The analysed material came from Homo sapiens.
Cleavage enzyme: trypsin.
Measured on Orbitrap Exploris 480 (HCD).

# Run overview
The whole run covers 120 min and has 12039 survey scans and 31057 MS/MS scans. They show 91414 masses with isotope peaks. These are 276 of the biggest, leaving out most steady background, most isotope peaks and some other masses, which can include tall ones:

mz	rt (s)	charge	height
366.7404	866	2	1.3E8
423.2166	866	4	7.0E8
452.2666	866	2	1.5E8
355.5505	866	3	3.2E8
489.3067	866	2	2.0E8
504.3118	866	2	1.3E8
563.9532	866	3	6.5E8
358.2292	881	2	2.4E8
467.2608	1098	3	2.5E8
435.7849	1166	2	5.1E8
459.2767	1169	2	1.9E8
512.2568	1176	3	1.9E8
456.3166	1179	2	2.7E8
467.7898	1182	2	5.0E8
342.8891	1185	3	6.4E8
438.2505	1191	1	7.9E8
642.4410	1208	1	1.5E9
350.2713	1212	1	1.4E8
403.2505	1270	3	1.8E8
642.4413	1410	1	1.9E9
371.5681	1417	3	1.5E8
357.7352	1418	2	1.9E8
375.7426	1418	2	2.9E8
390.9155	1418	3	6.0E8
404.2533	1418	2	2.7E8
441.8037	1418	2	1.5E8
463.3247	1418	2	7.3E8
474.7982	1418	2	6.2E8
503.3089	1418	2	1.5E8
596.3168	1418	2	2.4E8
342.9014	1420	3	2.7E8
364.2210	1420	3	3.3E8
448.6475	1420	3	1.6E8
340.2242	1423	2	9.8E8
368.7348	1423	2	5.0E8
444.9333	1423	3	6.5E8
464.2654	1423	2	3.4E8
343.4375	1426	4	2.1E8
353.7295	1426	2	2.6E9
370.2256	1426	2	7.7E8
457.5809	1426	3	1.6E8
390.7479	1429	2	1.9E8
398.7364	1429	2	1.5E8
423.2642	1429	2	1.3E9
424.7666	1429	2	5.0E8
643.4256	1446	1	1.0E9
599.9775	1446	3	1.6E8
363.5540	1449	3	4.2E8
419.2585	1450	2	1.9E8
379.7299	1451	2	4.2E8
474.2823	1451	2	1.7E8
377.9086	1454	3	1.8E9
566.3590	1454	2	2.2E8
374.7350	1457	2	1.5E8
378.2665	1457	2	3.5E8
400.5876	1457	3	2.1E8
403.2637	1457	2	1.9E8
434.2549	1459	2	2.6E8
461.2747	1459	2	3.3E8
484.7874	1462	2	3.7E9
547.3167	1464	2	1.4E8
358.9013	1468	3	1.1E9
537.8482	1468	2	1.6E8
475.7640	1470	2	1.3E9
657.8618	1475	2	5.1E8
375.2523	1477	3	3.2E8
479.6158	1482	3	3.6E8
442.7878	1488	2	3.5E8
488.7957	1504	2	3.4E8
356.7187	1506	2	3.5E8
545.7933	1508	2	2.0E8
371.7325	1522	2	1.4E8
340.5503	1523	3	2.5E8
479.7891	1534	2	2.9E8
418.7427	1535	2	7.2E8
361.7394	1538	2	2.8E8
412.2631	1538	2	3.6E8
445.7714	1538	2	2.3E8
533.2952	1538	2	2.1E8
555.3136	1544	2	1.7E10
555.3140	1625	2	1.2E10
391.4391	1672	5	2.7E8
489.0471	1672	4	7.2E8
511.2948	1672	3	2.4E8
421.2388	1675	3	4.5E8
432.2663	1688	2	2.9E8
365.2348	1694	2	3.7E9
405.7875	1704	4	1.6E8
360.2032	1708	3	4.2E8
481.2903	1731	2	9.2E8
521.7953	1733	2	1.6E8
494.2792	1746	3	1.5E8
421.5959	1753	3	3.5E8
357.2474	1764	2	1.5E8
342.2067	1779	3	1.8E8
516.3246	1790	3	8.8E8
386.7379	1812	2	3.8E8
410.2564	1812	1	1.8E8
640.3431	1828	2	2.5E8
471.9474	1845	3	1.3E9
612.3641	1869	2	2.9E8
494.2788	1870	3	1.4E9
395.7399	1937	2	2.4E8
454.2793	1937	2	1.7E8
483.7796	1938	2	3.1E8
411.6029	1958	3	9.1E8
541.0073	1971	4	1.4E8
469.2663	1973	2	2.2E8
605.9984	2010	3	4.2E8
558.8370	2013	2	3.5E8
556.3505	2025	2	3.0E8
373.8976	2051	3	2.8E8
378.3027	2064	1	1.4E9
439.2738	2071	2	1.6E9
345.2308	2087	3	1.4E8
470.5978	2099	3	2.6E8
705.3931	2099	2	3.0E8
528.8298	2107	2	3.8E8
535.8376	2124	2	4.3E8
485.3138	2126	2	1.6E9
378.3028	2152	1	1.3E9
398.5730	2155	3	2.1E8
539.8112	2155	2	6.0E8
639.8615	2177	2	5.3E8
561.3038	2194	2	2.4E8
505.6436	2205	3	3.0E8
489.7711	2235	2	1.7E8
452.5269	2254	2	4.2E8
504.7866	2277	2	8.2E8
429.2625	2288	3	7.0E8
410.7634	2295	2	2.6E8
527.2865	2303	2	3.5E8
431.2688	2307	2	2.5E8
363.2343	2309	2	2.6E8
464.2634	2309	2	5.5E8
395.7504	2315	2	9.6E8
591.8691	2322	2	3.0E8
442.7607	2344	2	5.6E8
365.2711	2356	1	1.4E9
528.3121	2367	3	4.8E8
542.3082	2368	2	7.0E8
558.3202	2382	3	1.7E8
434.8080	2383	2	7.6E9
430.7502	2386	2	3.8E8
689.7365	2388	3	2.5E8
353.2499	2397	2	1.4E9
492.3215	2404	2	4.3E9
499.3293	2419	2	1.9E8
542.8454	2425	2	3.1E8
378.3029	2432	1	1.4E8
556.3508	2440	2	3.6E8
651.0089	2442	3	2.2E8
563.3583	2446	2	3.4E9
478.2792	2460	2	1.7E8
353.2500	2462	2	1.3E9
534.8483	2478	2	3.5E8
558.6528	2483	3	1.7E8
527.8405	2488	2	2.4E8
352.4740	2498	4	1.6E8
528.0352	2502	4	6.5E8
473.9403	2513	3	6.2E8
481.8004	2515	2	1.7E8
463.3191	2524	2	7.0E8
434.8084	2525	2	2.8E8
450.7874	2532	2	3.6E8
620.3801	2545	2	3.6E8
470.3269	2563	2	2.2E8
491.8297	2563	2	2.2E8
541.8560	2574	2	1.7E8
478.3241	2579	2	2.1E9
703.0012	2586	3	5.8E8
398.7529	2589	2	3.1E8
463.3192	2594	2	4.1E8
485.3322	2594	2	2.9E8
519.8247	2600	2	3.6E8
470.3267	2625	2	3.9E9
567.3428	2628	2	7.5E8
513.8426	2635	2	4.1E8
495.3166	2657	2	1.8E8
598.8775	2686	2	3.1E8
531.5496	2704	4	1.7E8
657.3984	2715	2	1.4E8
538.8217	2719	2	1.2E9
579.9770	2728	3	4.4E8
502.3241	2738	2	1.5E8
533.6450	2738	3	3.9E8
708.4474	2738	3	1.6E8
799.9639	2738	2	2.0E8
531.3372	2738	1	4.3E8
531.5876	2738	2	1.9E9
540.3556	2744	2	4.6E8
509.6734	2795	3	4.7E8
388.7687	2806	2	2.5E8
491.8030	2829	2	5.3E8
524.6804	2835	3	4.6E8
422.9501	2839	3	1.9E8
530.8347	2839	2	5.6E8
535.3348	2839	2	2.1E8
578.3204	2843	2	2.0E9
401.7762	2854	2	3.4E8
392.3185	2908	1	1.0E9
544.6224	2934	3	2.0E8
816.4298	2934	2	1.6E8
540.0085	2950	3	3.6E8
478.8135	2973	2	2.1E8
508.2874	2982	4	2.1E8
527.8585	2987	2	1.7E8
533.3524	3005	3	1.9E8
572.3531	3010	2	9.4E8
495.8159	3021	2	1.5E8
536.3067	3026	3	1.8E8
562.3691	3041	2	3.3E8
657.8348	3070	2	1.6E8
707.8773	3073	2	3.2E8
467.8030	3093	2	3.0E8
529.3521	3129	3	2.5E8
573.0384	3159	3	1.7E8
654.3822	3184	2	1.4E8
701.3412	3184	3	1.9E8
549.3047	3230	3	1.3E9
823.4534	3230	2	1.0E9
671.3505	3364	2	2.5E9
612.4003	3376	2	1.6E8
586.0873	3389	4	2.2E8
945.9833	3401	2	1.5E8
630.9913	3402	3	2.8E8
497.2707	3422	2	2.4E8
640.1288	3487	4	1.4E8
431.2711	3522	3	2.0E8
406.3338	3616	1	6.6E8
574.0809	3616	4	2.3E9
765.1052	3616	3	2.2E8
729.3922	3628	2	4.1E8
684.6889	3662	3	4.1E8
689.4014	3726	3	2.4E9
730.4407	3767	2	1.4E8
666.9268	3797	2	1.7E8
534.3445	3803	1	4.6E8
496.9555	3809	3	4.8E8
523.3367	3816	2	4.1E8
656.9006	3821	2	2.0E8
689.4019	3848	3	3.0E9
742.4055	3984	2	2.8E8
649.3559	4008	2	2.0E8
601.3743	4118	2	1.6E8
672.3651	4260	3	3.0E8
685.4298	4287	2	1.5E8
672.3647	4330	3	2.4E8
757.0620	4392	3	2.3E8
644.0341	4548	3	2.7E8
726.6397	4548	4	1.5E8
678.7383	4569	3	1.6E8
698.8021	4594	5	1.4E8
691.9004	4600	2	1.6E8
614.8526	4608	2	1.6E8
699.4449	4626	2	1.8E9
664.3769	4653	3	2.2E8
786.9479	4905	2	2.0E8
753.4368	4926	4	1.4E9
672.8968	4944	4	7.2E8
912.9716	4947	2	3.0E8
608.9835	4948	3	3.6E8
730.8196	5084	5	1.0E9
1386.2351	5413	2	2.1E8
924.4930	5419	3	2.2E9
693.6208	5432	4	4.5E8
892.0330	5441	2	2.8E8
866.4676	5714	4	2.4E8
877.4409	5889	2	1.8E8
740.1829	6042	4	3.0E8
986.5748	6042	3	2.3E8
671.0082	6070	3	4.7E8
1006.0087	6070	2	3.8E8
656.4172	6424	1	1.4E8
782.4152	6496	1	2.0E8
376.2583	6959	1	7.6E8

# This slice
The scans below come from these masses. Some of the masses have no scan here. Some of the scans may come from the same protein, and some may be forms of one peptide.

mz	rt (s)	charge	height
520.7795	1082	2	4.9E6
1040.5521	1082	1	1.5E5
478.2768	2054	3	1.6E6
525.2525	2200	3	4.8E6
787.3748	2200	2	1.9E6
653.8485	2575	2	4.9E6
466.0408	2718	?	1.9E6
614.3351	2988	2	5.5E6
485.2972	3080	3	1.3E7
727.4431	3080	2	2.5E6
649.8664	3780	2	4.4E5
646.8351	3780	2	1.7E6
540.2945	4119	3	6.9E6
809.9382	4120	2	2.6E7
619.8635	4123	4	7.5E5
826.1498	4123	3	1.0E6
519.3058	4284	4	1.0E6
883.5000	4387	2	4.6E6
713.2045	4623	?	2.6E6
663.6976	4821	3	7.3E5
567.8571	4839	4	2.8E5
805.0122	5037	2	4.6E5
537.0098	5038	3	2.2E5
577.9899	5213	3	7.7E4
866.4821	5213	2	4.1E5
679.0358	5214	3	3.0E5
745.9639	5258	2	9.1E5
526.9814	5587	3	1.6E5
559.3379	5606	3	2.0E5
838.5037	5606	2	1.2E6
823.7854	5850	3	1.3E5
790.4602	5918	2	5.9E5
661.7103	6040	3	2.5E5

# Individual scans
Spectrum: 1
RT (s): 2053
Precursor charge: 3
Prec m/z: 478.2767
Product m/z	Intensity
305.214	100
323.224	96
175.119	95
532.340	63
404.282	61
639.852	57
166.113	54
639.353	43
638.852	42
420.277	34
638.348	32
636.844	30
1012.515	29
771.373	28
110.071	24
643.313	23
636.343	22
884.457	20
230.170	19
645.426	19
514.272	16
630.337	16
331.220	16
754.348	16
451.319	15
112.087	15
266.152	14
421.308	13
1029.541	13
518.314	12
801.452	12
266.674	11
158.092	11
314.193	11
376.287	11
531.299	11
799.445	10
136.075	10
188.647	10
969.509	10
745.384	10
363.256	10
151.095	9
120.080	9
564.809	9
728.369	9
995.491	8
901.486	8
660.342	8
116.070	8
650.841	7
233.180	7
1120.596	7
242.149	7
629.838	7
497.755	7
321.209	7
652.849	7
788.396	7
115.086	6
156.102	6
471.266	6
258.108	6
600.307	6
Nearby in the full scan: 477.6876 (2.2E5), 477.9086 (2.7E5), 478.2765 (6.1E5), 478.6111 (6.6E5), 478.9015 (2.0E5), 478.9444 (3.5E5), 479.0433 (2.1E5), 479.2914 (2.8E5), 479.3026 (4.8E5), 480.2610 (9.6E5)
Best candidate: [TMTpro]-VQLQEAERR
Confidence: 0.99
Protein: Kinectin (KTN1, Q86UP2)
Labelled peaks: imm(R-NH3) = 112.087; y1-NH3 = 158.092; y2 2+ = 166.113; y1 = 175.119; y4 2+ = 266.152; whole tag = 305.214; y2-NH3 = 314.193; y2 = 331.220; a1 = 376.287; b1 = 404.282; y4-NH3 = 514.272; y4 = 531.299; b2 = 532.340; y5-NH3 = 643.313; b3 = 645.426; y5 = 660.342; y6-NH3 = 771.373; y6 = 788.396; y7-NH3 = 884.457; y7 = 901.486; y8-NH3 = 1012.515; y8 = 1029.541

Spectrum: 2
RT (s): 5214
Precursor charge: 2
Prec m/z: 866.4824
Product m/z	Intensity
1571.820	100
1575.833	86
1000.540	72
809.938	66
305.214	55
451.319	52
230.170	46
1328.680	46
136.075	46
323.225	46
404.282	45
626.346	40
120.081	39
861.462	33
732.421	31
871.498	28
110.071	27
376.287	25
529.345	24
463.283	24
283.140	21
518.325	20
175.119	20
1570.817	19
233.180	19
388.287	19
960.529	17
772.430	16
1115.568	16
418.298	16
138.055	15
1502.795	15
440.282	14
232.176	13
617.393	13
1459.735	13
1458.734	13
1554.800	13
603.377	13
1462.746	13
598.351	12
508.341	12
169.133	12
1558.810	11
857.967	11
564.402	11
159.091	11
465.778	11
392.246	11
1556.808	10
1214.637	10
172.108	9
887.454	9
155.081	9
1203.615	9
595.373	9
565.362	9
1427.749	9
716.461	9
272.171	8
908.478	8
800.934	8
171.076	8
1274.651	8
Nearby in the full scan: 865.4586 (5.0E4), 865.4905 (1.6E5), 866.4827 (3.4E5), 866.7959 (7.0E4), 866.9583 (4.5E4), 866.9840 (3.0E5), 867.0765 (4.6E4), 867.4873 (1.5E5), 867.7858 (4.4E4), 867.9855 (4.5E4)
Best candidate: [TMTpro]-VNVDEVGGEALGRL
Confidence: 0.99
Protein: Hemoglobin subunit beta (HBB, P68871) (or a close relative)
Labelled peaks: whole tag = 305.214; a1 = 376.287; b1 = 404.282; b2 = 518.325; y5 = 529.345; b3 = 617.393; b4 = 732.421; y8 = 772.430; b13 2+ = 800.934; p-NH3 2+ = 857.967; b5 = 861.462; y9 = 871.498; b6 = 960.529; y10 = 1000.540; y11 = 1115.568; b9 = 1203.615; y12 = 1214.637; b10 = 1274.651; y13 = 1328.680

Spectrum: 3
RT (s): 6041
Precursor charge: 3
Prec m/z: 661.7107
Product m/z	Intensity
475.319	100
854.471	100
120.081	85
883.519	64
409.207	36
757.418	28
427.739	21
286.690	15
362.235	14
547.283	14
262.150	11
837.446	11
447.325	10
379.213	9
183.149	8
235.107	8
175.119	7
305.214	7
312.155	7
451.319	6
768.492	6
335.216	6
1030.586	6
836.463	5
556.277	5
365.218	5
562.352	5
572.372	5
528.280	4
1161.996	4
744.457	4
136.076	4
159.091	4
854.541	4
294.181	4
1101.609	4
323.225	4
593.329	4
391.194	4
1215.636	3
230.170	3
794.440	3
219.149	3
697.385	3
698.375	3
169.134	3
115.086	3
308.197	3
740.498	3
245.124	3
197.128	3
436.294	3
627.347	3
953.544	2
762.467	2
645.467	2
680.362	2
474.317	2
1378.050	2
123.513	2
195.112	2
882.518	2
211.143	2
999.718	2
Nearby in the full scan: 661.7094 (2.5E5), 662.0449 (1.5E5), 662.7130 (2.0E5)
Best candidate: [TMTpro]-GLPPVDFVPPIGVESR
Confidence: 0.99
Protein: Mannosyl-oligosaccharide 1,2-alpha-mannosidase IA (MAN1A1, P33908)
Labelled peaks: imm(F) = 120.081; int PV-CO = 169.134; y1 = 175.119; int LP-CO = 183.149; int PP = 195.112; int PV = 197.128; int LP = 211.143; y2-NH3 = 245.124; y2 = 262.150; int PPV = 294.181; whole tag = 305.214; int LPP = 308.197; int PVD = 312.155; b1 = 362.235; int PPIG = 365.218; y7 2+ = 379.213; y3 = 391.194; int PPVD = 409.207; y8 2+ = 427.739; a2 = 447.325; b2 = 475.319; y5 = 547.283; int PPVDF = 556.277; b3 = 572.372; int PPIGVE = 593.329; a5 = 740.498; y7 = 757.418; b5 = 768.492; y8-H2O = 836.463; y8-NH3 = 837.446; y8 = 854.471; b6 = 883.519; y9 = 953.544; b7 = 1030.586; y11 = 1215.636

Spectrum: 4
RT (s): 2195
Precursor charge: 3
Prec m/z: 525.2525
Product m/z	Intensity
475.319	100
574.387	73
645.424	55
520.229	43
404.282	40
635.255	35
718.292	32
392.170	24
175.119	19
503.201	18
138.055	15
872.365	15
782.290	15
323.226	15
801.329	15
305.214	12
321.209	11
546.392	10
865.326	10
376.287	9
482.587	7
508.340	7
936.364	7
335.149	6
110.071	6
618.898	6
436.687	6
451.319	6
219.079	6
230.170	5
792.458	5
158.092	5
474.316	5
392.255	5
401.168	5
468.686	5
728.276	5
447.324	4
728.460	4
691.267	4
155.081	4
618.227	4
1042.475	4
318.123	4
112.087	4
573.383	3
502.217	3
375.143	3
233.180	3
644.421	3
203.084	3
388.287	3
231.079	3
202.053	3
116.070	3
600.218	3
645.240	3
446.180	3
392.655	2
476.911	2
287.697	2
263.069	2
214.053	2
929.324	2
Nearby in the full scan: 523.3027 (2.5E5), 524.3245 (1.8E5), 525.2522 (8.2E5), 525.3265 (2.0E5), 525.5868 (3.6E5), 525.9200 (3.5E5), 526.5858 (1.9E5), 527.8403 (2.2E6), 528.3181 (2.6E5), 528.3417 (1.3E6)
Best candidate: [TMTpro]-VAVAM[Oxidation]M[Oxidation]DQGC[Carbamidomethyl]R
Confidence: 0.99
Protein: Stabilin-1 (STAB1, Q9NY15)
Labelled peaks: imm(R-NH3) = 112.087; y1-NH3 = 158.092; y1 = 175.119; int AM[Oxidation] = 219.079; int M[Oxidation]D = 263.069; whole tag = 305.214; y2-NH3 = 318.123; y2 = 335.149; y3-NH3 = 375.143; a1 = 376.287; y3 = 392.170; b1 = 404.282; a2 = 447.324; b2 = 475.319; y4-H2O = 502.217; y4-NH3 = 503.201; y4 = 520.229; a3 = 546.392; b3 = 574.387; y5-NH3 = 618.227; y5 = 635.255; b4 = 645.424; y6-CH4SO = 718.292; b5-CH4SO = 728.460; y6 = 782.290; b5 = 792.458; y7-CH4SO = 865.326; y7 = 929.324; y8-CH4SO = 936.364

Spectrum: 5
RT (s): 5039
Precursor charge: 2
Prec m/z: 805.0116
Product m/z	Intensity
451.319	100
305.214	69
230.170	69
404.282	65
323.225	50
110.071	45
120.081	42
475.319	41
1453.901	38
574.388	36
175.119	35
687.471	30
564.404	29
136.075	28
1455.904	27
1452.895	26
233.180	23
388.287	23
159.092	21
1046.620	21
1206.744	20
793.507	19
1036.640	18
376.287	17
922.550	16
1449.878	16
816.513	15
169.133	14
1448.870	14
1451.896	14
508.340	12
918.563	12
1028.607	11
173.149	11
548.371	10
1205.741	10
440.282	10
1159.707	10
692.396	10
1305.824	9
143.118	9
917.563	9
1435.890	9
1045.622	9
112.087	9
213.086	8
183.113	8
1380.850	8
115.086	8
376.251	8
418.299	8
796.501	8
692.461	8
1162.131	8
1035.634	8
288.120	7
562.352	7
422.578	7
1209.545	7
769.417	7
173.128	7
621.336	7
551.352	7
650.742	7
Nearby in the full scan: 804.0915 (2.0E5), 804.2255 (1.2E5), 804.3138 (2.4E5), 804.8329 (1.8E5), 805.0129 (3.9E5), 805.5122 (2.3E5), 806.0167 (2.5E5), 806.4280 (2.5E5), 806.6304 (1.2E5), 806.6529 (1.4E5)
Best candidate: [TMTpro]-VAVLETQLK[TMTpro]
Confidence: 0.99
Protein: KN motif and ankyrin repeat domain-containing protein 2 (KANK2, Q63ZY3)
Labelled peaks: whole tag = 305.214; a1 = 376.287; b1 = 404.282; y1 = 451.319; b2 = 475.319; y2 = 564.404; b3 = 574.388; b4 = 687.471; y3 = 692.461; y4 = 793.507; p-NH3 2+ = 796.501; b5 = 816.513; b6 = 917.563; y5 = 922.550; y6 = 1035.634; b7 = 1045.622; y8 = 1205.741

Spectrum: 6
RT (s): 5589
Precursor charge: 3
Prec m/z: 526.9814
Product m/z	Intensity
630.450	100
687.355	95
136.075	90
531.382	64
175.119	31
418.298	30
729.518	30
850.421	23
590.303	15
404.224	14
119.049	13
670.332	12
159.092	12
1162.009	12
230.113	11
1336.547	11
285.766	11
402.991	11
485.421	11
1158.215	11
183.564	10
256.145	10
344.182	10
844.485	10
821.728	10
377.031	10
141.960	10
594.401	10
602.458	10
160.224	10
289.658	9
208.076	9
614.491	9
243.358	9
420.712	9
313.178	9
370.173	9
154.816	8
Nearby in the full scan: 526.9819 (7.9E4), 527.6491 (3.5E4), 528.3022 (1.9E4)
Best candidate: [TMTpro]-LLVVYPWTQR
Confidence: 0.99
Protein: Hemoglobin subunit beta (HBB, P68871) (or a close relative)
Labelled peaks: imm(Y) = 136.075; imm(W) = 159.092; y1 = 175.119; int TQ = 230.113; y5 2+ = 344.182; y3 = 404.224; b1 = 418.298; b2 = 531.382; y4 = 590.303; a3 = 602.458; b3 = 630.450; y5-NH3 = 670.332; y5 = 687.355; b4 = 729.518; y6 = 850.421

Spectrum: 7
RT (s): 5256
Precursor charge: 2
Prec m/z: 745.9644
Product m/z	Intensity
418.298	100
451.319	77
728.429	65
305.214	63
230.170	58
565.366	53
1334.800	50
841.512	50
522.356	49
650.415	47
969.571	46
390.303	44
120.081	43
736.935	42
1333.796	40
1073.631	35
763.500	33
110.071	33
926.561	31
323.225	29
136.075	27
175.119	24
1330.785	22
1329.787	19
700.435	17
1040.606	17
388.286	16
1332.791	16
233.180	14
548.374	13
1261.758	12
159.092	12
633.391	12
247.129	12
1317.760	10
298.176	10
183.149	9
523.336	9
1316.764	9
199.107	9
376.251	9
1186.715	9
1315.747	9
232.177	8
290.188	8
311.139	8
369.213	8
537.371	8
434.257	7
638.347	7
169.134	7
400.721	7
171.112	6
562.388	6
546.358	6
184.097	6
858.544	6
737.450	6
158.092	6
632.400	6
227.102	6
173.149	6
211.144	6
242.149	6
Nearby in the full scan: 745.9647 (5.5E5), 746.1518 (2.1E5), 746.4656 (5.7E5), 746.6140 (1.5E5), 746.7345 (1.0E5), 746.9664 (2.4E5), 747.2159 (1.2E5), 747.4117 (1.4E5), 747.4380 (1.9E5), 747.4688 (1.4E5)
Best candidate: [TMTpro]-IFYLQAK[TMTpro]
Confidence: 0.99
Protein: Urea transporter 1 (SLC14A1, Q13336)
Labelled peaks: imm(F) = 120.081; imm(Y) = 136.075; int LQ = 242.149; whole tag = 305.214; int FY = 311.139; a1 = 390.303; b1 = 418.298; y1 = 451.319; y2 = 522.356; a2 = 537.371; b2 = 565.366; y3-H2O = 632.400; y3-NH3 = 633.391; y3 = 650.415; a3 = 700.435; b3 = 728.429; p-NH3 2+ = 737.450; y4 = 763.500; b4 = 841.512; y5 = 926.561; b5 = 969.571; b6 = 1040.606; y6 = 1073.631

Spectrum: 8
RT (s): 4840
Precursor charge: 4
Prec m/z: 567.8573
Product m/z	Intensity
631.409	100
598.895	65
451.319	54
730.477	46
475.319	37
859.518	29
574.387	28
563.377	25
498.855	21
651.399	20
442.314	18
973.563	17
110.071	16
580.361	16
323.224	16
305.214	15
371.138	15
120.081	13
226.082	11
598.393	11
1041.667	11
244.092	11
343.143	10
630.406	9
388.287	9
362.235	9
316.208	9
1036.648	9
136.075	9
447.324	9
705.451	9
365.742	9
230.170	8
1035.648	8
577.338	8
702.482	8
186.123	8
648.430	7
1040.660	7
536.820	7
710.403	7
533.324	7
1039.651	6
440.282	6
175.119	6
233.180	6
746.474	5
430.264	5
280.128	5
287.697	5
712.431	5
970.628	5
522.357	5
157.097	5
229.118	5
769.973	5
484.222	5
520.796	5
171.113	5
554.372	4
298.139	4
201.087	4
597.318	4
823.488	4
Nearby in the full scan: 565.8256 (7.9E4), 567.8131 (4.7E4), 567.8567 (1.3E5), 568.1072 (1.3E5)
Best candidate: [TMTpro]-GIVGVENVAELK[TMTpro]K[TMTpro]
Confidence: 0.99
Protein: Glycogen phosphorylase, liver form (PYGL, P06737)
Labelled peaks: int VG = 157.097; int VA = 171.113; int AE = 201.087; int EN-H2O = 226.082; int VE = 229.118; int EN = 244.092; whole tag = 305.214; b1 = 362.235; y2 2+ = 442.314; a2 = 447.324; y1 = 451.319; b2 = 475.319; y3 2+ = 498.855; y4-H2O 2+ = 554.372; y4 2+ = 563.377; b3 = 574.387; y5 2+ = 598.895; b4 = 631.409; y6 2+ = 648.430; a5 = 702.482; y7 2+ = 705.451; b5 = 730.477; int AELK[TMTpro] = 746.474; y8 2+ = 769.973; b6 = 859.518; b7 = 973.563

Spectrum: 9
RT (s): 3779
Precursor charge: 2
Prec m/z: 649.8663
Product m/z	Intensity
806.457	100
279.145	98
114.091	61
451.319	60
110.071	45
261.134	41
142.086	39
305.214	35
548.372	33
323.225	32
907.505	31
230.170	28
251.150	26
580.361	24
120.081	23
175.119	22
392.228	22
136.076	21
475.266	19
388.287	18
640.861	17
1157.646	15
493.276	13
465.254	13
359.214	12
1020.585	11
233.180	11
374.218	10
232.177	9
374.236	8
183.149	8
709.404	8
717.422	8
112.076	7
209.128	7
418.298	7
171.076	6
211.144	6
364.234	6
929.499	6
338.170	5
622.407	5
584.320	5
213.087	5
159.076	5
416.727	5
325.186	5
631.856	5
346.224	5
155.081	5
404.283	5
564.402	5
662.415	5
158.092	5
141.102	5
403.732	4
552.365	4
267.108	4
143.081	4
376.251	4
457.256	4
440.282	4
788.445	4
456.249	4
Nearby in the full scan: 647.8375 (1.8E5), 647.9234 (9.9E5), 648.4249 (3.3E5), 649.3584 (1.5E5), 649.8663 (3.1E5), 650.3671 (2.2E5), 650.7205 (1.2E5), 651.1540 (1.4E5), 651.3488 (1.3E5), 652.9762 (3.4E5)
Best candidate: [Acetyl]-VHLTPEEK[TMTpro]
Confidence: 0.99
Protein: Hemoglobin subunit beta (HBB, P68871) (or a close relative)
Labelled peaks: imm(H) = 110.071; a1 = 114.091; b1 = 142.086; a2 = 251.150; b2-H2O = 261.134; b2 = 279.145; whole tag = 305.214; a3 = 364.234; b3-H2O = 374.218; b3 = 392.228; y4 2+ = 403.732; y1 = 451.319; b4-H2O = 475.266; b4 = 493.276; y2 = 580.361; p-H2O 2+ = 640.861; y3 = 709.404; y4-H2O = 788.445; y4 = 806.457; y5 = 907.505; y6 = 1020.585; y7 = 1157.646

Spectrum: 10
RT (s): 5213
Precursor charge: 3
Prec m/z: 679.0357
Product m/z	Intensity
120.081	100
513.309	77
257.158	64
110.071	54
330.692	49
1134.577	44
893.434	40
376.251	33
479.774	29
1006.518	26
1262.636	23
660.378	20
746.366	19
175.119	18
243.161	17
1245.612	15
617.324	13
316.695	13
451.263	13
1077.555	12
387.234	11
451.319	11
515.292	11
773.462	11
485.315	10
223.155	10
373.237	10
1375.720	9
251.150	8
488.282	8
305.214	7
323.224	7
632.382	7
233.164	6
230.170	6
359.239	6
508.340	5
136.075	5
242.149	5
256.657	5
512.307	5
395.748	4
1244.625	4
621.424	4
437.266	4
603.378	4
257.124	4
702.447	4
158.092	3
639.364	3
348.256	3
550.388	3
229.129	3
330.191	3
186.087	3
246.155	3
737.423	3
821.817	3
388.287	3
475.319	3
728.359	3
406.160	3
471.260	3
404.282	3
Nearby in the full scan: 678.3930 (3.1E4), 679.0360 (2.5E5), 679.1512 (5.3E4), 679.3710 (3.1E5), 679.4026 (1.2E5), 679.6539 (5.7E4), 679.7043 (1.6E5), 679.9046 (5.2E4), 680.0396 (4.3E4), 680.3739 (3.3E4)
Best candidate: [TMTpro]-AHFLQGALFEEELAR
Confidence: 0.99
Protein: Stabilin-1 (STAB1, Q9NY15)
Labelled peaks: imm(H) = 110.071; imm(F) = 120.081; y1-NH3 = 158.092; y1 = 175.119; int QG = 186.087; y2-NH3 = 229.129; int LQ = 242.149; y2 = 246.155; int QGA = 257.124; b2 2+ = 257.158; whole tag = 305.214; b3 2+ = 330.692; a1 = 348.256; y3 = 359.239; b1 = 376.251; b4 2+ = 387.234; int FEE = 406.160; b5 2+ = 451.263; y4-NH3 = 471.260; b6 2+ = 479.774; a2 = 485.315; y4 = 488.282; b2 = 513.309; b7 2+ = 515.292; y5 = 617.324; a3 = 632.382; b3 = 660.378; y6-H2O = 728.359; y6 = 746.366; b4 = 773.462; y7 = 893.434; y8 = 1006.518; y9 = 1077.555; y10 = 1134.577; y11-H2O = 1244.625; y11-NH3 = 1245.612; y11 = 1262.636; y12 = 1375.720

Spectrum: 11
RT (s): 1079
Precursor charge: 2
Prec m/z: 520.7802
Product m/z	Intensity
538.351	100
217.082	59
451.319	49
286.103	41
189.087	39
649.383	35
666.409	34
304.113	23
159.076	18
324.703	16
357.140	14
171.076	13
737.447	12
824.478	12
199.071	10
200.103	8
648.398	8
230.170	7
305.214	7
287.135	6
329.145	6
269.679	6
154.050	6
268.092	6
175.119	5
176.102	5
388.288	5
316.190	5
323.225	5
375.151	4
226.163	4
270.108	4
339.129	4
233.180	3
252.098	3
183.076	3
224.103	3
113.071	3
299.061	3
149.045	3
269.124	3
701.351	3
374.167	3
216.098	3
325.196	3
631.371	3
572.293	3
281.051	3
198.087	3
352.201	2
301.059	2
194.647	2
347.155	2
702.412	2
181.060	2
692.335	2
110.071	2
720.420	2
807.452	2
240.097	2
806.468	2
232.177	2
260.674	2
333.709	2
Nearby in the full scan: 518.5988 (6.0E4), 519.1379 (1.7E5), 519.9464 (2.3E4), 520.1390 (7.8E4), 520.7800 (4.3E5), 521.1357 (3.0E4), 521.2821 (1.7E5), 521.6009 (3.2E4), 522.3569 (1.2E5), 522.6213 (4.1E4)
Best candidate: SESAQSK[TMTpro]
Confidence: 0.99
Protein: HLA class II histocompatibility antigen, DRB1 beta chain (HLA-DRB1, P01911) (or a close relative)
Labelled peaks: int SA = 159.076; a2 = 189.087; int QS-H2O = 198.087; b2-H2O = 199.071; int AQ = 200.103; int QS = 216.098; b2 = 217.082; int SAQ-H2O = 269.124; b3-H2O = 286.103; int SAQ = 287.135; b3 = 304.113; whole tag = 305.214; a4 = 347.155; b4-H2O = 357.140; int SAQS = 374.167; b4 = 375.151; y1 = 451.319; y2 = 538.351; y3-H2O = 648.398; y3-NH3 = 649.383; y3 = 666.409; y4-NH3 = 720.420; y4 = 737.447; y5-H2O = 806.468; y5-NH3 = 807.452; y5 = 824.478

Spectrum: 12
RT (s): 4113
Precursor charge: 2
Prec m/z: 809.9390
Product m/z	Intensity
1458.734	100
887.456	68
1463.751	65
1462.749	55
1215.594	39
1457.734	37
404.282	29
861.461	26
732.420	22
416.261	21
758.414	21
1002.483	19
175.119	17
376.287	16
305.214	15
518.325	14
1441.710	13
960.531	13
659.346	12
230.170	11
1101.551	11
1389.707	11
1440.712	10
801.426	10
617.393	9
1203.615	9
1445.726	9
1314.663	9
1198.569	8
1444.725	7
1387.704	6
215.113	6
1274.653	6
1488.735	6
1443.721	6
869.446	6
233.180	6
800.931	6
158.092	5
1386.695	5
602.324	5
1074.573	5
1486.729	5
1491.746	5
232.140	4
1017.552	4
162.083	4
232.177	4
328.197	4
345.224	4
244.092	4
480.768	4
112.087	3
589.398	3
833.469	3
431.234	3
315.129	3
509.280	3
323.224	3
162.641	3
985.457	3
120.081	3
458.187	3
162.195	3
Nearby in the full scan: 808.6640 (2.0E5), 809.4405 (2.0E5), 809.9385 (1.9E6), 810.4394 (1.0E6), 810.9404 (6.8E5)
Against scan 2, this peptide measures about 113.09 Da lighter. The peaks in common include scan 2's b1, b2, b3, b4, b5, b6, b9 and b10. Shifted by that mass: that scan's y5 to 416.261 (y4 here), y8 to 659.346 (y7 here), y9 to 758.414 (y8 here), y10 to 887.456 (y9 here), y11 to 1002.483 (y10 here).
Best candidate: [TMTpro]-VNVDEVGGEALGR
Confidence: 0.99
Protein: Hemoglobin subunit beta (HBB, P68871) (or a close relative)
Labelled peaks: imm(R-NH3) = 112.087; y1-NH3 = 158.092; y1 = 175.119; y2-NH3 = 215.113; y2 = 232.140; int GGE = 244.092; whole tag = 305.214; int GGEA = 315.129; y3-NH3 = 328.197; y3 = 345.224; a1 = 376.287; b1 = 404.282; y4 = 416.261; int NVDE = 458.187; b2 = 518.325; a3 = 589.398; y6 = 602.324; b3 = 617.393; y7 = 659.346; b4 = 732.420; y8 = 758.414; p-H2O 2+ = 800.931; p-NH3 2+ = 801.426; a5 = 833.469; b5 = 861.461; y9-H2O = 869.446; y9 = 887.456; b6 = 960.531; y10-NH3 = 985.457; y10 = 1002.483; b7 = 1017.552; b8 = 1074.573; y11 = 1101.551; y12-NH3 = 1198.569; b9 = 1203.615; y12 = 1215.594; b10 = 1274.653

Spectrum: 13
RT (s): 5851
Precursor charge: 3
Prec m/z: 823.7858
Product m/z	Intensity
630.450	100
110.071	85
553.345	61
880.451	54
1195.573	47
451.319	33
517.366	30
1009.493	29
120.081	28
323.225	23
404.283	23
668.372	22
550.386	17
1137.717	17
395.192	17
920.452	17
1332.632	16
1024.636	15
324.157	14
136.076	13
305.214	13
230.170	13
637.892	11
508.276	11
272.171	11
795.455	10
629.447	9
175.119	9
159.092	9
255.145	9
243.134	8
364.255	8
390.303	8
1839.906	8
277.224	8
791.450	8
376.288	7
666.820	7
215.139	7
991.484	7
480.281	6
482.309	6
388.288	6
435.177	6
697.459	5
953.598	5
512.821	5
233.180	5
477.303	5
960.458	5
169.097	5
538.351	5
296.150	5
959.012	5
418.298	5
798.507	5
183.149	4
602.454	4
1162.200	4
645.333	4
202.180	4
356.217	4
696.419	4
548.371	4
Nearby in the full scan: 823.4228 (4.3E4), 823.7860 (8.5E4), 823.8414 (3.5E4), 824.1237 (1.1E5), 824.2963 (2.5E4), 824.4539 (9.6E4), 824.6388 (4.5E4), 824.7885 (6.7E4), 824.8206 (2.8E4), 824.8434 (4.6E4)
Best candidate: [TMTpro]-VLLPPEALHWEPDDAPIPR
Confidence: 0.99
Protein: Stabilin-1 (STAB1, Q9NY15)
Labelled peaks: imm(H) = 110.071; imm(W) = 159.092; int AP = 169.097; y1 = 175.119; y2-NH3 = 255.145; y2 = 272.171; whole tag = 305.214; int PPE = 324.157; a1 = 376.288; int PPEA = 395.192; b1 = 404.283; y4 = 482.309; int PPEAL = 508.276; b2 = 517.366; y5 = 553.345; a3 = 602.454; b3 = 630.450; b9 2+ = 637.892; int PPEALH = 645.333; y11 2+ = 666.820; y6 = 668.372; b11 2+ = 795.455; y8 = 880.451; y16 2+ = 920.452; b6 = 953.598; b14 2+ = 959.012; y9-H2O = 991.484; y9 = 1009.493; b7 = 1024.636; b8 = 1137.717; y10 = 1195.573; y11 = 1332.632; y16 = 1839.906

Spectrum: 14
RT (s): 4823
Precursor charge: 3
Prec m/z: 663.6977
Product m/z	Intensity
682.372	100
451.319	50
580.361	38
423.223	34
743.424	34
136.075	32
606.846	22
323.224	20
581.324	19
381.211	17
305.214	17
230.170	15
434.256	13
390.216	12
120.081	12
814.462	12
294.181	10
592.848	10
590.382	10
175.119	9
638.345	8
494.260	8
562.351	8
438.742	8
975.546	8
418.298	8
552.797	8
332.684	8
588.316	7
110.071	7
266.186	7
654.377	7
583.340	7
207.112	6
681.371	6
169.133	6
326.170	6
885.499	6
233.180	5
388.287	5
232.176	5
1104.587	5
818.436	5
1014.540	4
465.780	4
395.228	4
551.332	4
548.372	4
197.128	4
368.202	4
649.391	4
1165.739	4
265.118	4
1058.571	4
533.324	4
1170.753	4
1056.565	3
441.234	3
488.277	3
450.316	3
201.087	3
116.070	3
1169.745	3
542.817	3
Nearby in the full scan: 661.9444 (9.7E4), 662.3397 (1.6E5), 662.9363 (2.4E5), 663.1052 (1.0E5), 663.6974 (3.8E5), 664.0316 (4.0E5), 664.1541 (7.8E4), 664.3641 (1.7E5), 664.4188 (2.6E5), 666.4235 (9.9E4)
Best candidate: [TMTpro]-EFTPPVQ[Deamidated]AAYQ[Deamidated]K[TMTpro]
Confidence: 0.99
Protein: Hemoglobin subunit beta (HBB, P68871) (or a close relative)
Labelled peaks: imm(F) = 120.081; imm(Y) = 136.075; int PV-CO = 169.133; int PV = 197.128; int Q[Deamidated]A = 201.087; int PPV = 294.181; whole tag = 305.214; int PVQ[Deamidated] = 326.170; int TPPV = 395.228; int PPVQ[Deamidated] = 423.223; b1 = 434.256; y1 = 451.319; int PPVQ[Deamidated]A = 494.260; y2-H2O = 562.351; y2 = 580.361; b2 = 581.324; a3 = 654.377; b3 = 682.372; y3 = 743.424; y4 = 814.462; y5 = 885.499; b6 = 975.546; y6 = 1014.540; b7 = 1104.587

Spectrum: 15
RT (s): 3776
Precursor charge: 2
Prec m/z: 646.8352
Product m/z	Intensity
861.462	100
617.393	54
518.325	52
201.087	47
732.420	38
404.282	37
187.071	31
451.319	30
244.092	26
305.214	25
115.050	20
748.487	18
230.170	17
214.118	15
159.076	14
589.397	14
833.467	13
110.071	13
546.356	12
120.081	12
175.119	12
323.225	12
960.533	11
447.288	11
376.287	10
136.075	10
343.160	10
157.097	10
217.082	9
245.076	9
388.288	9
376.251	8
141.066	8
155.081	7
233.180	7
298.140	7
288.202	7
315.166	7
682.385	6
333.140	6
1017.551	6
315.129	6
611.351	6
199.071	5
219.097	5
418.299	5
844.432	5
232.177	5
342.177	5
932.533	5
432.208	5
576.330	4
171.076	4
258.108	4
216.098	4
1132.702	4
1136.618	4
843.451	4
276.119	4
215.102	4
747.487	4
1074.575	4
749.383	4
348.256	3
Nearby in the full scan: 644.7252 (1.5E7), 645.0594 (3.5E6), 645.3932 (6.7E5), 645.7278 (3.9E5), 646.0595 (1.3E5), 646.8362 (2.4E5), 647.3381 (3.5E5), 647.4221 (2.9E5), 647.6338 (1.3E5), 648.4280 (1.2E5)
Against scan 12, the neutral mass is about 326.21 Da lighter. The peaks in common include scan 12's b1, b2, b3, b4, b5, b6, b7 and b8. Shifted by that mass: that scan's y6 to 276.119 (y3 here), y7 to 333.140 (y4 here), y8 to 432.208 (y5 here).
Best candidate: [TMTpro]-VNVDEVGGEA
Confidence: 0.99
Protein: Hemoglobin subunit beta (HBB, P68871) (or a close relative)
Labelled peaks: int GG = 115.050; int VG = 157.097; int GE-CO = 159.076; int GE = 187.071; y2-H2O = 201.087; int NV = 214.118; int VD = 215.102; int DE-CO = 217.082; y2 = 219.097; int GGE = 244.092; int DE = 245.076; y3-H2O = 258.108; y3 = 276.119; whole tag = 305.214; y4-H2O = 315.129; y4 = 333.140; int EVGG = 343.160; a1 = 376.287; b1 = 404.282; y5 = 432.208; b2 = 518.325; a3 = 589.397; b3 = 617.393; b4 = 732.420; a5 = 833.467; b5-H2O = 843.451; b5-NH3 = 844.432; b5 = 861.462; a6 = 932.533; b6 = 960.533; b7 = 1017.551; b8 = 1074.575

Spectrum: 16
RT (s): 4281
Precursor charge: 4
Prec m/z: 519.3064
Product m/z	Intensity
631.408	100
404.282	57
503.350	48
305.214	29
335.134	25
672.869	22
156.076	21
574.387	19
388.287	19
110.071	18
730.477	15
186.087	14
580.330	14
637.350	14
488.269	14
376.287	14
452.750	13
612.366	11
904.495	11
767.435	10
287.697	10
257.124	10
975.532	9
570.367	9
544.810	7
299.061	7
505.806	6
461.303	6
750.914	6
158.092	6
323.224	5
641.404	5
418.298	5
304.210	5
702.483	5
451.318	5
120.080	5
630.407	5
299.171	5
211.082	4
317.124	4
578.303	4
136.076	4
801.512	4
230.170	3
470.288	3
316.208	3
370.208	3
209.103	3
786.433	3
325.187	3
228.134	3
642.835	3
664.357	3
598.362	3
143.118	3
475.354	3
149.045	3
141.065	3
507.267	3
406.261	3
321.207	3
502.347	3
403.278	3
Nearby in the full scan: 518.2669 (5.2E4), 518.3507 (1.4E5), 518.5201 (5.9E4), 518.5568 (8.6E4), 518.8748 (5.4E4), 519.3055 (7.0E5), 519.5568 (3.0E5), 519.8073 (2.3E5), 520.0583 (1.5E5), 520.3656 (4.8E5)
Best candidate: [TMTpro]-VVAGVANALAHK[TMTpro]YH[Oxidation]
Confidence: 0.30
Protein: Hemoglobin subunit beta (HBB, P68871) (or a close relative), if the peptide is right
Labelled peaks: imm(H) = 110.071; imm(Y) = 136.076; int AN-CO = 158.092; int AN = 186.087; int AH = 209.103; int VAG = 228.134; int ANA = 257.124; int NAL = 299.171; whole tag = 305.214; y2-H2O = 317.124; y2 = 335.134; int ANAL = 370.208; a1 = 376.287; b1 = 404.282; y4 2+ = 452.750; a2 = 475.354; y5 2+ = 488.269; b2 = 503.350; y6 2+ = 544.810; int HK[TMTpro] = 570.367; b3 = 574.387; y7 2+ = 580.330; b4 = 631.408; y8 2+ = 637.350; int AHK[TMTpro] = 641.404; y9-NH3 2+ = 664.357; y9 2+ = 672.869; a5 = 702.483; b5 = 730.477; y11 2+ = 750.914; y3 = 767.435; y12 2+ = 786.433; b6 = 801.512; y4 = 904.495; y5 = 975.532

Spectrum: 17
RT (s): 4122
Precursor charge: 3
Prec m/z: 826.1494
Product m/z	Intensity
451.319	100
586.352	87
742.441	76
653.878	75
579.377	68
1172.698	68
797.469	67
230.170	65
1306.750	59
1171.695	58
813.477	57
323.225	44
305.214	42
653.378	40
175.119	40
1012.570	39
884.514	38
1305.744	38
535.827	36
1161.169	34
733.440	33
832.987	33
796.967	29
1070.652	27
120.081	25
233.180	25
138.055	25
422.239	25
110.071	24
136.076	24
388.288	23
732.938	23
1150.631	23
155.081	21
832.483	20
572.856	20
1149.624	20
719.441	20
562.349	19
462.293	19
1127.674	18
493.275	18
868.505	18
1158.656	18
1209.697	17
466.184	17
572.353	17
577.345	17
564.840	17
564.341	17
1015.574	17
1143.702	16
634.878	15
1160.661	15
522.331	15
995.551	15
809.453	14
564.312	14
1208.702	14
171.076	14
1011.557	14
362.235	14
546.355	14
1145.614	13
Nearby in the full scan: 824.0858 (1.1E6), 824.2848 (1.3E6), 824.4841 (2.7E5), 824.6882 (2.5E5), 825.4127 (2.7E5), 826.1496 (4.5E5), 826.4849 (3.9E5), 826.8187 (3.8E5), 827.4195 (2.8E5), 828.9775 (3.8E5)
Best candidate: [TMTpro]-GK[TMTpro]EFTPPVQAAYQK[TMTpro]
Confidence: 0.99
Protein: Hemoglobin subunit beta (HBB, P68871) (or a close relative)
Labelled peaks: imm(F) = 120.081; imm(Y) = 136.076; whole tag = 305.214; b1 = 362.235; int PPVQ = 422.239; y1 = 451.319; b3 2+ = 462.293; int PPVQA = 493.275; b4 2+ = 535.827; y2-NH3 = 562.349; int PPVQAA = 564.312; b5-H2O 2+ = 577.345; y2 = 579.377; b5 2+ = 586.352; b6 2+ = 634.878; y9 2+ = 653.378; b8 2+ = 732.938; b8 2+ isotope = 733.440; y3 = 742.441; b9 2+ = 796.967; y4 = 813.477; b10 2+ = 832.483; b10 2+ isotope = 832.987; y5 = 884.514; y6-NH3 = 995.551; y6 = 1012.570; b4 = 1070.652; a5 = 1143.702; b5 = 1171.695; b5 isotope = 1172.698; y8 = 1208.702; y8 isotope = 1209.697; y9 = 1305.744; y9 isotope = 1306.750

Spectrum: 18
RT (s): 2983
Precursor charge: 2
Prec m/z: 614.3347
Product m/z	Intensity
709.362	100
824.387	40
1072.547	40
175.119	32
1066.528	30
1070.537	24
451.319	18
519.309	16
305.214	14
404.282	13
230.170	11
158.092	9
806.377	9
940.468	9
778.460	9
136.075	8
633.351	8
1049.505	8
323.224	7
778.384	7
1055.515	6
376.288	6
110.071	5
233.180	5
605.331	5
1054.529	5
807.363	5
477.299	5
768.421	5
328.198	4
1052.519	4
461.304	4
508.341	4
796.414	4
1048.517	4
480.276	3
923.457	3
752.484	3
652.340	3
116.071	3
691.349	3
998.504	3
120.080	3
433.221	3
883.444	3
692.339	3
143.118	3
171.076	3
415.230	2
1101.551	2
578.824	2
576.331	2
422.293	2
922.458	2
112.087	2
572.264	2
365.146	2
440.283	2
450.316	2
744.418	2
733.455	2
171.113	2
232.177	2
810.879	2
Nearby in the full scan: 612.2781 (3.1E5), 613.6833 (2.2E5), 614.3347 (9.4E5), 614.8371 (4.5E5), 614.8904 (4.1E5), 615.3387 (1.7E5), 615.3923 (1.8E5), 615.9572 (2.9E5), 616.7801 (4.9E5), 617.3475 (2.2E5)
Best candidate: [TMTpro]-VN[Deamidated]GGYSGLR
Confidence: 0.99
Protein: Mannosyl-oligosaccharide 1,2-alpha-mannosidase IA (MAN1A1, P33908)
Labelled peaks: imm(R-NH3) = 112.087; imm(Y) = 136.075; int GL-CO = 143.118; y1-NH3 = 158.092; int GL = 171.113; y1 = 175.119; whole tag = 305.214; y3-NH3 = 328.198; int GGYS = 365.146; a1 = 376.288; b1 = 404.282; y4-NH3 = 415.230; b2 = 519.309; b3 = 576.331; p-H2O 2+ = 605.331; b4 = 633.351; y6 = 652.340; y7-H2O = 691.349; y7-NH3 = 692.339; y7 = 709.362; a5 = 768.421; b5 = 796.414; y8-H2O = 806.377; y8-NH3 = 807.363; y8 = 824.387; b6 = 883.444; b7-H2O = 922.458; b7 = 940.468

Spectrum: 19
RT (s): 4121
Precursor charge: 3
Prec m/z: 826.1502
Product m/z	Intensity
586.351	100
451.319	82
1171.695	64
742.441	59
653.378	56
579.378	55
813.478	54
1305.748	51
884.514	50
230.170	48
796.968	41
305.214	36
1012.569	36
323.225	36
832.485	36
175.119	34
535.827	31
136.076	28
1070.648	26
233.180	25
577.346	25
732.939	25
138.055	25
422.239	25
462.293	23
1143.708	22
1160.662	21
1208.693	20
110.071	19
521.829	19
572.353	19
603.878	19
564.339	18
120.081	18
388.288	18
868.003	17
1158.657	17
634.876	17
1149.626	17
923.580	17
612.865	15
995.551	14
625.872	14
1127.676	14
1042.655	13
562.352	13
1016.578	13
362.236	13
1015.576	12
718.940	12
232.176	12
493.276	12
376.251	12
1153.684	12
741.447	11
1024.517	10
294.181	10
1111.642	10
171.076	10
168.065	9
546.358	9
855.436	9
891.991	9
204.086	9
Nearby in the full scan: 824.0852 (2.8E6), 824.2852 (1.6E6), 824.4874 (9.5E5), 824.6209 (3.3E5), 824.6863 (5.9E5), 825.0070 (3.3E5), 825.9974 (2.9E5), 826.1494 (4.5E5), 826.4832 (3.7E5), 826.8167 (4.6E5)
The same precursor as scan 17 and at about the same time. Shared peaks include that scan's y2, y3, y4, y5, y6, y8, y9 and y9 2+.
Best candidate: [TMTpro]-GK[TMTpro]EFTPPVQAAYQK[TMTpro]
Confidence: 0.99
Protein: Hemoglobin subunit beta (HBB, P68871) (or a close relative)
Labelled peaks: imm(F) = 120.081; imm(Y) = 136.076; int PPV = 294.181; whole tag = 305.214; b1 = 362.236; int PPVQ = 422.239; y1 = 451.319; b3 2+ = 462.293; int PPVQA = 493.276; b4 2+ = 535.827; y2-NH3 = 562.352; b5-H2O 2+ = 577.346; y2 = 579.378; b5 2+ = 586.351; b6-H2O 2+ = 625.872; b6 2+ = 634.876; y9 2+ = 653.378; b8 2+ = 732.939; y3 = 742.441; b9 2+ = 796.968; y4 = 813.478; b10 2+ = 832.485; b11 2+ = 868.003; y5 = 884.514; b3 = 923.580; y6-NH3 = 995.551; y6 = 1012.569; a4 = 1042.655; b4 = 1070.648; y7 = 1111.642; b5-H2O = 1153.684; b5 = 1171.695; y8 = 1208.693; y9 = 1305.748

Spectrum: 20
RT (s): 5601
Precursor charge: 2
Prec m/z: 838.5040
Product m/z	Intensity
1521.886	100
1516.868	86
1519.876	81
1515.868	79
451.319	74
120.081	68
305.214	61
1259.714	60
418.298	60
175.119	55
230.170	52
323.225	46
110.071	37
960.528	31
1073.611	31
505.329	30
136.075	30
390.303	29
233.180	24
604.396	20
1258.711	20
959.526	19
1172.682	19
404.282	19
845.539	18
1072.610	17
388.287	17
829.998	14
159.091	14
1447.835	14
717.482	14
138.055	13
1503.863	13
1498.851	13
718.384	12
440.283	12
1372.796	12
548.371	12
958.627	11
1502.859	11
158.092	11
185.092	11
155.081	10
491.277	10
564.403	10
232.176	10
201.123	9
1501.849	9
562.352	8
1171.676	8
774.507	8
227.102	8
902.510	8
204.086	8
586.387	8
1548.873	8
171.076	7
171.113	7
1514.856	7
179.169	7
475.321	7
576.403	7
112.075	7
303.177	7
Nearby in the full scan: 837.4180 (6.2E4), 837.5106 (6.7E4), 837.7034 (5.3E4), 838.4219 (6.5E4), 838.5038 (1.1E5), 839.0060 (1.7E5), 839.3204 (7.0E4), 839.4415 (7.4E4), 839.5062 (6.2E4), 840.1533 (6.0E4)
Best candidate: [TMTpro]-LSVLGAITSVQQR
Confidence: 0.99
Protein: Eukaryotic peptide chain release factor subunit 1 (ETF1, P62495)
Labelled peaks: y1-NH3 = 158.092; y1 = 175.119; y2 = 303.177; whole tag = 305.214; a1 = 390.303; b1 = 418.298; b2 = 505.329; a3 = 576.403; b3-H2O = 586.387; b3 = 604.396; b4 = 717.482; y6 = 718.384; b5 = 774.507; p-NH3 2+ = 829.998; b6 = 845.539; y8 = 902.510; b7 = 958.627; y9 = 959.526; y10 = 1072.610; y11 = 1171.676; y12 = 1258.711

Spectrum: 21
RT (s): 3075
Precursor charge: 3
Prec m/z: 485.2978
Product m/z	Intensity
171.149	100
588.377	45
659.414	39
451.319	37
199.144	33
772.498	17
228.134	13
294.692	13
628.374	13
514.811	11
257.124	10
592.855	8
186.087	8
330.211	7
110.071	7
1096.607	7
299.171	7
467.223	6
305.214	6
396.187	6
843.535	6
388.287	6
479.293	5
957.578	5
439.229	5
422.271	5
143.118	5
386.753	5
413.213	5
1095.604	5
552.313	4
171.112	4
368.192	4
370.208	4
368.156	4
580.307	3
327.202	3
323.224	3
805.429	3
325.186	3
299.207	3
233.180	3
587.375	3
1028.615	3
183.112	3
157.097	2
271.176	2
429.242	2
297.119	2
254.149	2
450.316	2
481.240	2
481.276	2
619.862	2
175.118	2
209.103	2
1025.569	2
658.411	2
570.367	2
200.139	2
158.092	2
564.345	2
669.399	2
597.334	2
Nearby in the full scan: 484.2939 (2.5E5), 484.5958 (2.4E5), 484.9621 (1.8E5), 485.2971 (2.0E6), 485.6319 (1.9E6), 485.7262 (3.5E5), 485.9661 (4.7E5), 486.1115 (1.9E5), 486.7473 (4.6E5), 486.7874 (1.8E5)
Best candidate: VVAGVANALAHK[TMTpro]
Confidence: 0.99
Protein: Hemoglobin subunit beta (HBB, P68871) (or a close relative)
Labelled peaks: imm(H) = 110.071; int VA-CO = 143.118; int GV = 157.097; int AN-CO = 158.092; int VA = 171.112; a2 = 171.149; int AN = 186.087; b2 = 199.144; int AH = 209.103; int VAG = 228.134; int ANA = 257.124; y2 2+ = 294.692; int NAL = 299.171; a4 = 299.207; whole tag = 305.214; b4 = 327.202; y3 2+ = 330.211; int ANAL = 370.208; y4 2+ = 386.753; y5 2+ = 422.271; y1 = 451.319; y6 2+ = 479.293; y7 2+ = 514.811; y8 2+ = 564.345; y2-H2O = 570.367; y2 = 588.377; y9 2+ = 592.855; y10-NH3 2+ = 619.862; y10 2+ = 628.374; y3 = 659.414; y11-NH3 2+ = 669.399; y4 = 772.498; y5 = 843.535; y6 = 957.578; y7 = 1028.615

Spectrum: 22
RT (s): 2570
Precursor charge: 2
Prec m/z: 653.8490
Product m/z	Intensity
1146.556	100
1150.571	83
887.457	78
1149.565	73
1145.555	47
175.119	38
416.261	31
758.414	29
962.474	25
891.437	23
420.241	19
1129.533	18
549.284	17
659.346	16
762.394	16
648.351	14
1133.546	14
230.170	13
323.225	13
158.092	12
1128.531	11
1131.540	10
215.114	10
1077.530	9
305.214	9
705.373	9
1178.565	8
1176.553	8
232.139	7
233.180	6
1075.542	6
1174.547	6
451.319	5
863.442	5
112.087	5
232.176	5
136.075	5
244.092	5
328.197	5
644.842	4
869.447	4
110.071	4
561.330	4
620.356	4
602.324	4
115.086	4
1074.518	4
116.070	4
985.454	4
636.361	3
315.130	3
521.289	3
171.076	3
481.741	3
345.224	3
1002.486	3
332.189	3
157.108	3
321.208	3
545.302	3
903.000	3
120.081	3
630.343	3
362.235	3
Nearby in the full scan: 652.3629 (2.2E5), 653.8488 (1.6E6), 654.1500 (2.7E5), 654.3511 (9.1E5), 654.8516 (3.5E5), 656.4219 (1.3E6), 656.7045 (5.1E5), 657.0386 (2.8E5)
Compared with scan 12, this peptide measures about 312.18 Da lighter. Shared peaks include scan 12's y1, y2, y3, y4, y6, y7, y8 and y9. Moved by the same mass: scan 12's b4 to 420.241 (b1 here), b5 to 549.284 (b2 here), b6 to 648.351 (b3 here), b7 to 705.373 (b4 here), b8 to 762.394 (b5 here).
Best candidate: [TMTpro]-DEVGGEALGR
Confidence: 0.99
Protein: Hemoglobin subunit beta (HBB, P68871) (or a close relative)
Labelled peaks: imm(R-NH3) = 112.087; y1-H2O = 157.108; y1-NH3 = 158.092; y1 = 175.119; y2-NH3 = 215.114; y2 = 232.139; int GGE = 244.092; whole tag = 305.214; int GGEA = 315.130; y3-NH3 = 328.197; y3 = 345.224; y4 = 416.261; b1 = 420.241; a2 = 521.289; y5 = 545.302; b2 = 549.284; y6 = 602.324; a3 = 620.356; b3-H2O = 630.343; p-H2O 2+ = 644.842; b3 = 648.351; y7 = 659.346; b4 = 705.373; y8 = 758.414; b5 = 762.394; a6 = 863.442; y9-H2O = 869.447; y9 = 887.457; b6 = 891.437; b7 = 962.474

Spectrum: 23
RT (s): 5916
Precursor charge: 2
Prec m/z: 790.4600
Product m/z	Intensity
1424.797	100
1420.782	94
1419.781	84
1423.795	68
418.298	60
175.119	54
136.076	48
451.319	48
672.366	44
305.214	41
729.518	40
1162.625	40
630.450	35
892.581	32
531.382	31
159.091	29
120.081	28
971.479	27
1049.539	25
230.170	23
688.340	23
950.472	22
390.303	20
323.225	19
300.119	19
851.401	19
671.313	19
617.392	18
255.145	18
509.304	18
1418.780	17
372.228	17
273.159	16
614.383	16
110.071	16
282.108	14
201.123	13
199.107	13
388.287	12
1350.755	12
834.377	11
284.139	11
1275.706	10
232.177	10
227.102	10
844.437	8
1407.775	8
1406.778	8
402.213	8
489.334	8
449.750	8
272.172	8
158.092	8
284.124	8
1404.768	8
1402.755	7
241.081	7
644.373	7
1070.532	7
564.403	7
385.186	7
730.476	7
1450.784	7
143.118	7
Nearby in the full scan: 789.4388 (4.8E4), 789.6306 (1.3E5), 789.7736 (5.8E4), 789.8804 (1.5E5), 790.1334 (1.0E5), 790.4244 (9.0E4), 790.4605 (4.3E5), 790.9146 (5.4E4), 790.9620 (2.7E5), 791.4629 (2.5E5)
Compared with scan 6, the neutral mass is about 0.98 Da heavier. Recurring here: scan 6's b1, b2, b3, b4 and y1. Moved by the same mass: that scan's y5 to 688.340, y6 to 851.401.
Best candidate: [TMTpro]-LLVVYPWTQ[Deamidated]R
Confidence: 0.95
Protein: Hemoglobin subunit beta (HBB, P68871) (or a close relative)
Labelled peaks: imm(Y) = 136.076; y1-NH3 = 158.092; imm(W) = 159.091; y1 = 175.119; whole tag = 305.214; int PWT = 385.186; a1 = 390.303; b1 = 418.298; b2 = 531.382; b3 = 630.450; y5-NH3 = 671.313; y5 = 688.340; b4 = 729.518; y6-NH3 = 834.377; y6 = 851.401; b5 = 892.581; y7 = 950.472; y8 = 1049.539; y9 = 1162.625

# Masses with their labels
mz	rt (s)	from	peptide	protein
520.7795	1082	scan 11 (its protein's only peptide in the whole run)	SESAQSK[TMTpro]	HLA-DRB1 (or a close relative) (rests on one peptide)
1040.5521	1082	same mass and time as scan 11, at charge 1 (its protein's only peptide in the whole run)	SESAQSK[TMTpro]	HLA-DRB1 (or a close relative) (rests on one peptide)
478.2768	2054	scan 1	[TMTpro]-VQLQEAERR	KTN1
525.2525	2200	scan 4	[TMTpro]-VAVAM[Oxidation]M[Oxidation]DQGC[Carbamidomethyl]R	STAB1
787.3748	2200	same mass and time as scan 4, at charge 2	[TMTpro]-VAVAM[Oxidation]M[Oxidation]DQGC[Carbamidomethyl]R	STAB1
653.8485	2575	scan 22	[TMTpro]-DEVGGEALGR	HBB (or a close relative)
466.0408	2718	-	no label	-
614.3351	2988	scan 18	[TMTpro]-VN[Deamidated]GGYSGLR	MAN1A1
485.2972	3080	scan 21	VVAGVANALAHK[TMTpro]	HBB (or a close relative)
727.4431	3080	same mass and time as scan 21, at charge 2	VVAGVANALAHK[TMTpro]	HBB (or a close relative)
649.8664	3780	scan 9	[Acetyl]-VHLTPEEK[TMTpro]	HBB (or a close relative)
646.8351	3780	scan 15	[TMTpro]-VNVDEVGGEA	HBB (or a close relative)
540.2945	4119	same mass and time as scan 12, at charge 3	[TMTpro]-VNVDEVGGEALGR	HBB (or a close relative)
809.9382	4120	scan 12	[TMTpro]-VNVDEVGGEALGR	HBB (or a close relative)
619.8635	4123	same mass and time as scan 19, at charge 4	[TMTpro]-GK[TMTpro]EFTPPVQAAYQK[TMTpro]	HBB (or a close relative)
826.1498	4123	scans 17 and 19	[TMTpro]-GK[TMTpro]EFTPPVQAAYQK[TMTpro]	HBB (or a close relative)
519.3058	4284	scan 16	[TMTpro]-VVAGVANALAHK[TMTpro]YH[Oxidation] (only a guess)	HBB (or a close relative), if the peptide is right
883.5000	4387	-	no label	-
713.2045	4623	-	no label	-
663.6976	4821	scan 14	[TMTpro]-EFTPPVQ[Deamidated]AAYQ[Deamidated]K[TMTpro]	HBB (or a close relative)
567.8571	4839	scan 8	[TMTpro]-GIVGVENVAELK[TMTpro]K[TMTpro]	PYGL
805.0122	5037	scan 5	[TMTpro]-VAVLETQLK[TMTpro]	KANK2
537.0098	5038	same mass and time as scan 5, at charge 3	[TMTpro]-VAVLETQLK[TMTpro]	KANK2
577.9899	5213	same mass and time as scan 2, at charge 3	[TMTpro]-VNVDEVGGEALGRL	HBB (or a close relative)
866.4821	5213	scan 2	[TMTpro]-VNVDEVGGEALGRL	HBB (or a close relative)
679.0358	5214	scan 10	[TMTpro]-AHFLQGALFEEELAR	STAB1
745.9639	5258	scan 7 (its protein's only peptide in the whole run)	[TMTpro]-IFYLQAK[TMTpro]	SLC14A1 (rests on one peptide)
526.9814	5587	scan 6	[TMTpro]-LLVVYPWTQR	HBB (or a close relative)
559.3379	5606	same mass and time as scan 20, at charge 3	[TMTpro]-LSVLGAITSVQQR	ETF1
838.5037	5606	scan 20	[TMTpro]-LSVLGAITSVQQR	ETF1
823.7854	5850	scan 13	[TMTpro]-VLLPPEALHWEPDDAPIPR	STAB1
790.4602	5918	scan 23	[TMTpro]-LLVVYPWTQ[Deamidated]R	HBB (or a close relative)
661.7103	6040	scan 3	[TMTpro]-GLPPVDFVPPIGVESR	MAN1A1

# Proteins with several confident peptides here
- Scans 2, 6, 9, 12, 14, 15, 17, 19, 21, 22 and 23: 9 peptides of Hemoglobin subunit beta (HBB, P68871). These scans cover residues 2-9, 19-41 and 120-145 of its 147 residues. 3 of the peptides could also come from a close relative. Scan 16 may belong here too.
- Scans 3 and 18: 2 peptides of Mannosyl-oligosaccharide 1,2-alpha-mannosidase IA (MAN1A1, P33908). These scans cover residues 170-185 and 581-589 of its 653 residues.
- Scans 4, 10 and 13: 3 peptides of Stabilin-1 (STAB1, Q9NY15). These scans cover residues 378-388, 1054-1068 and 1707-1725 of its 2570 residues.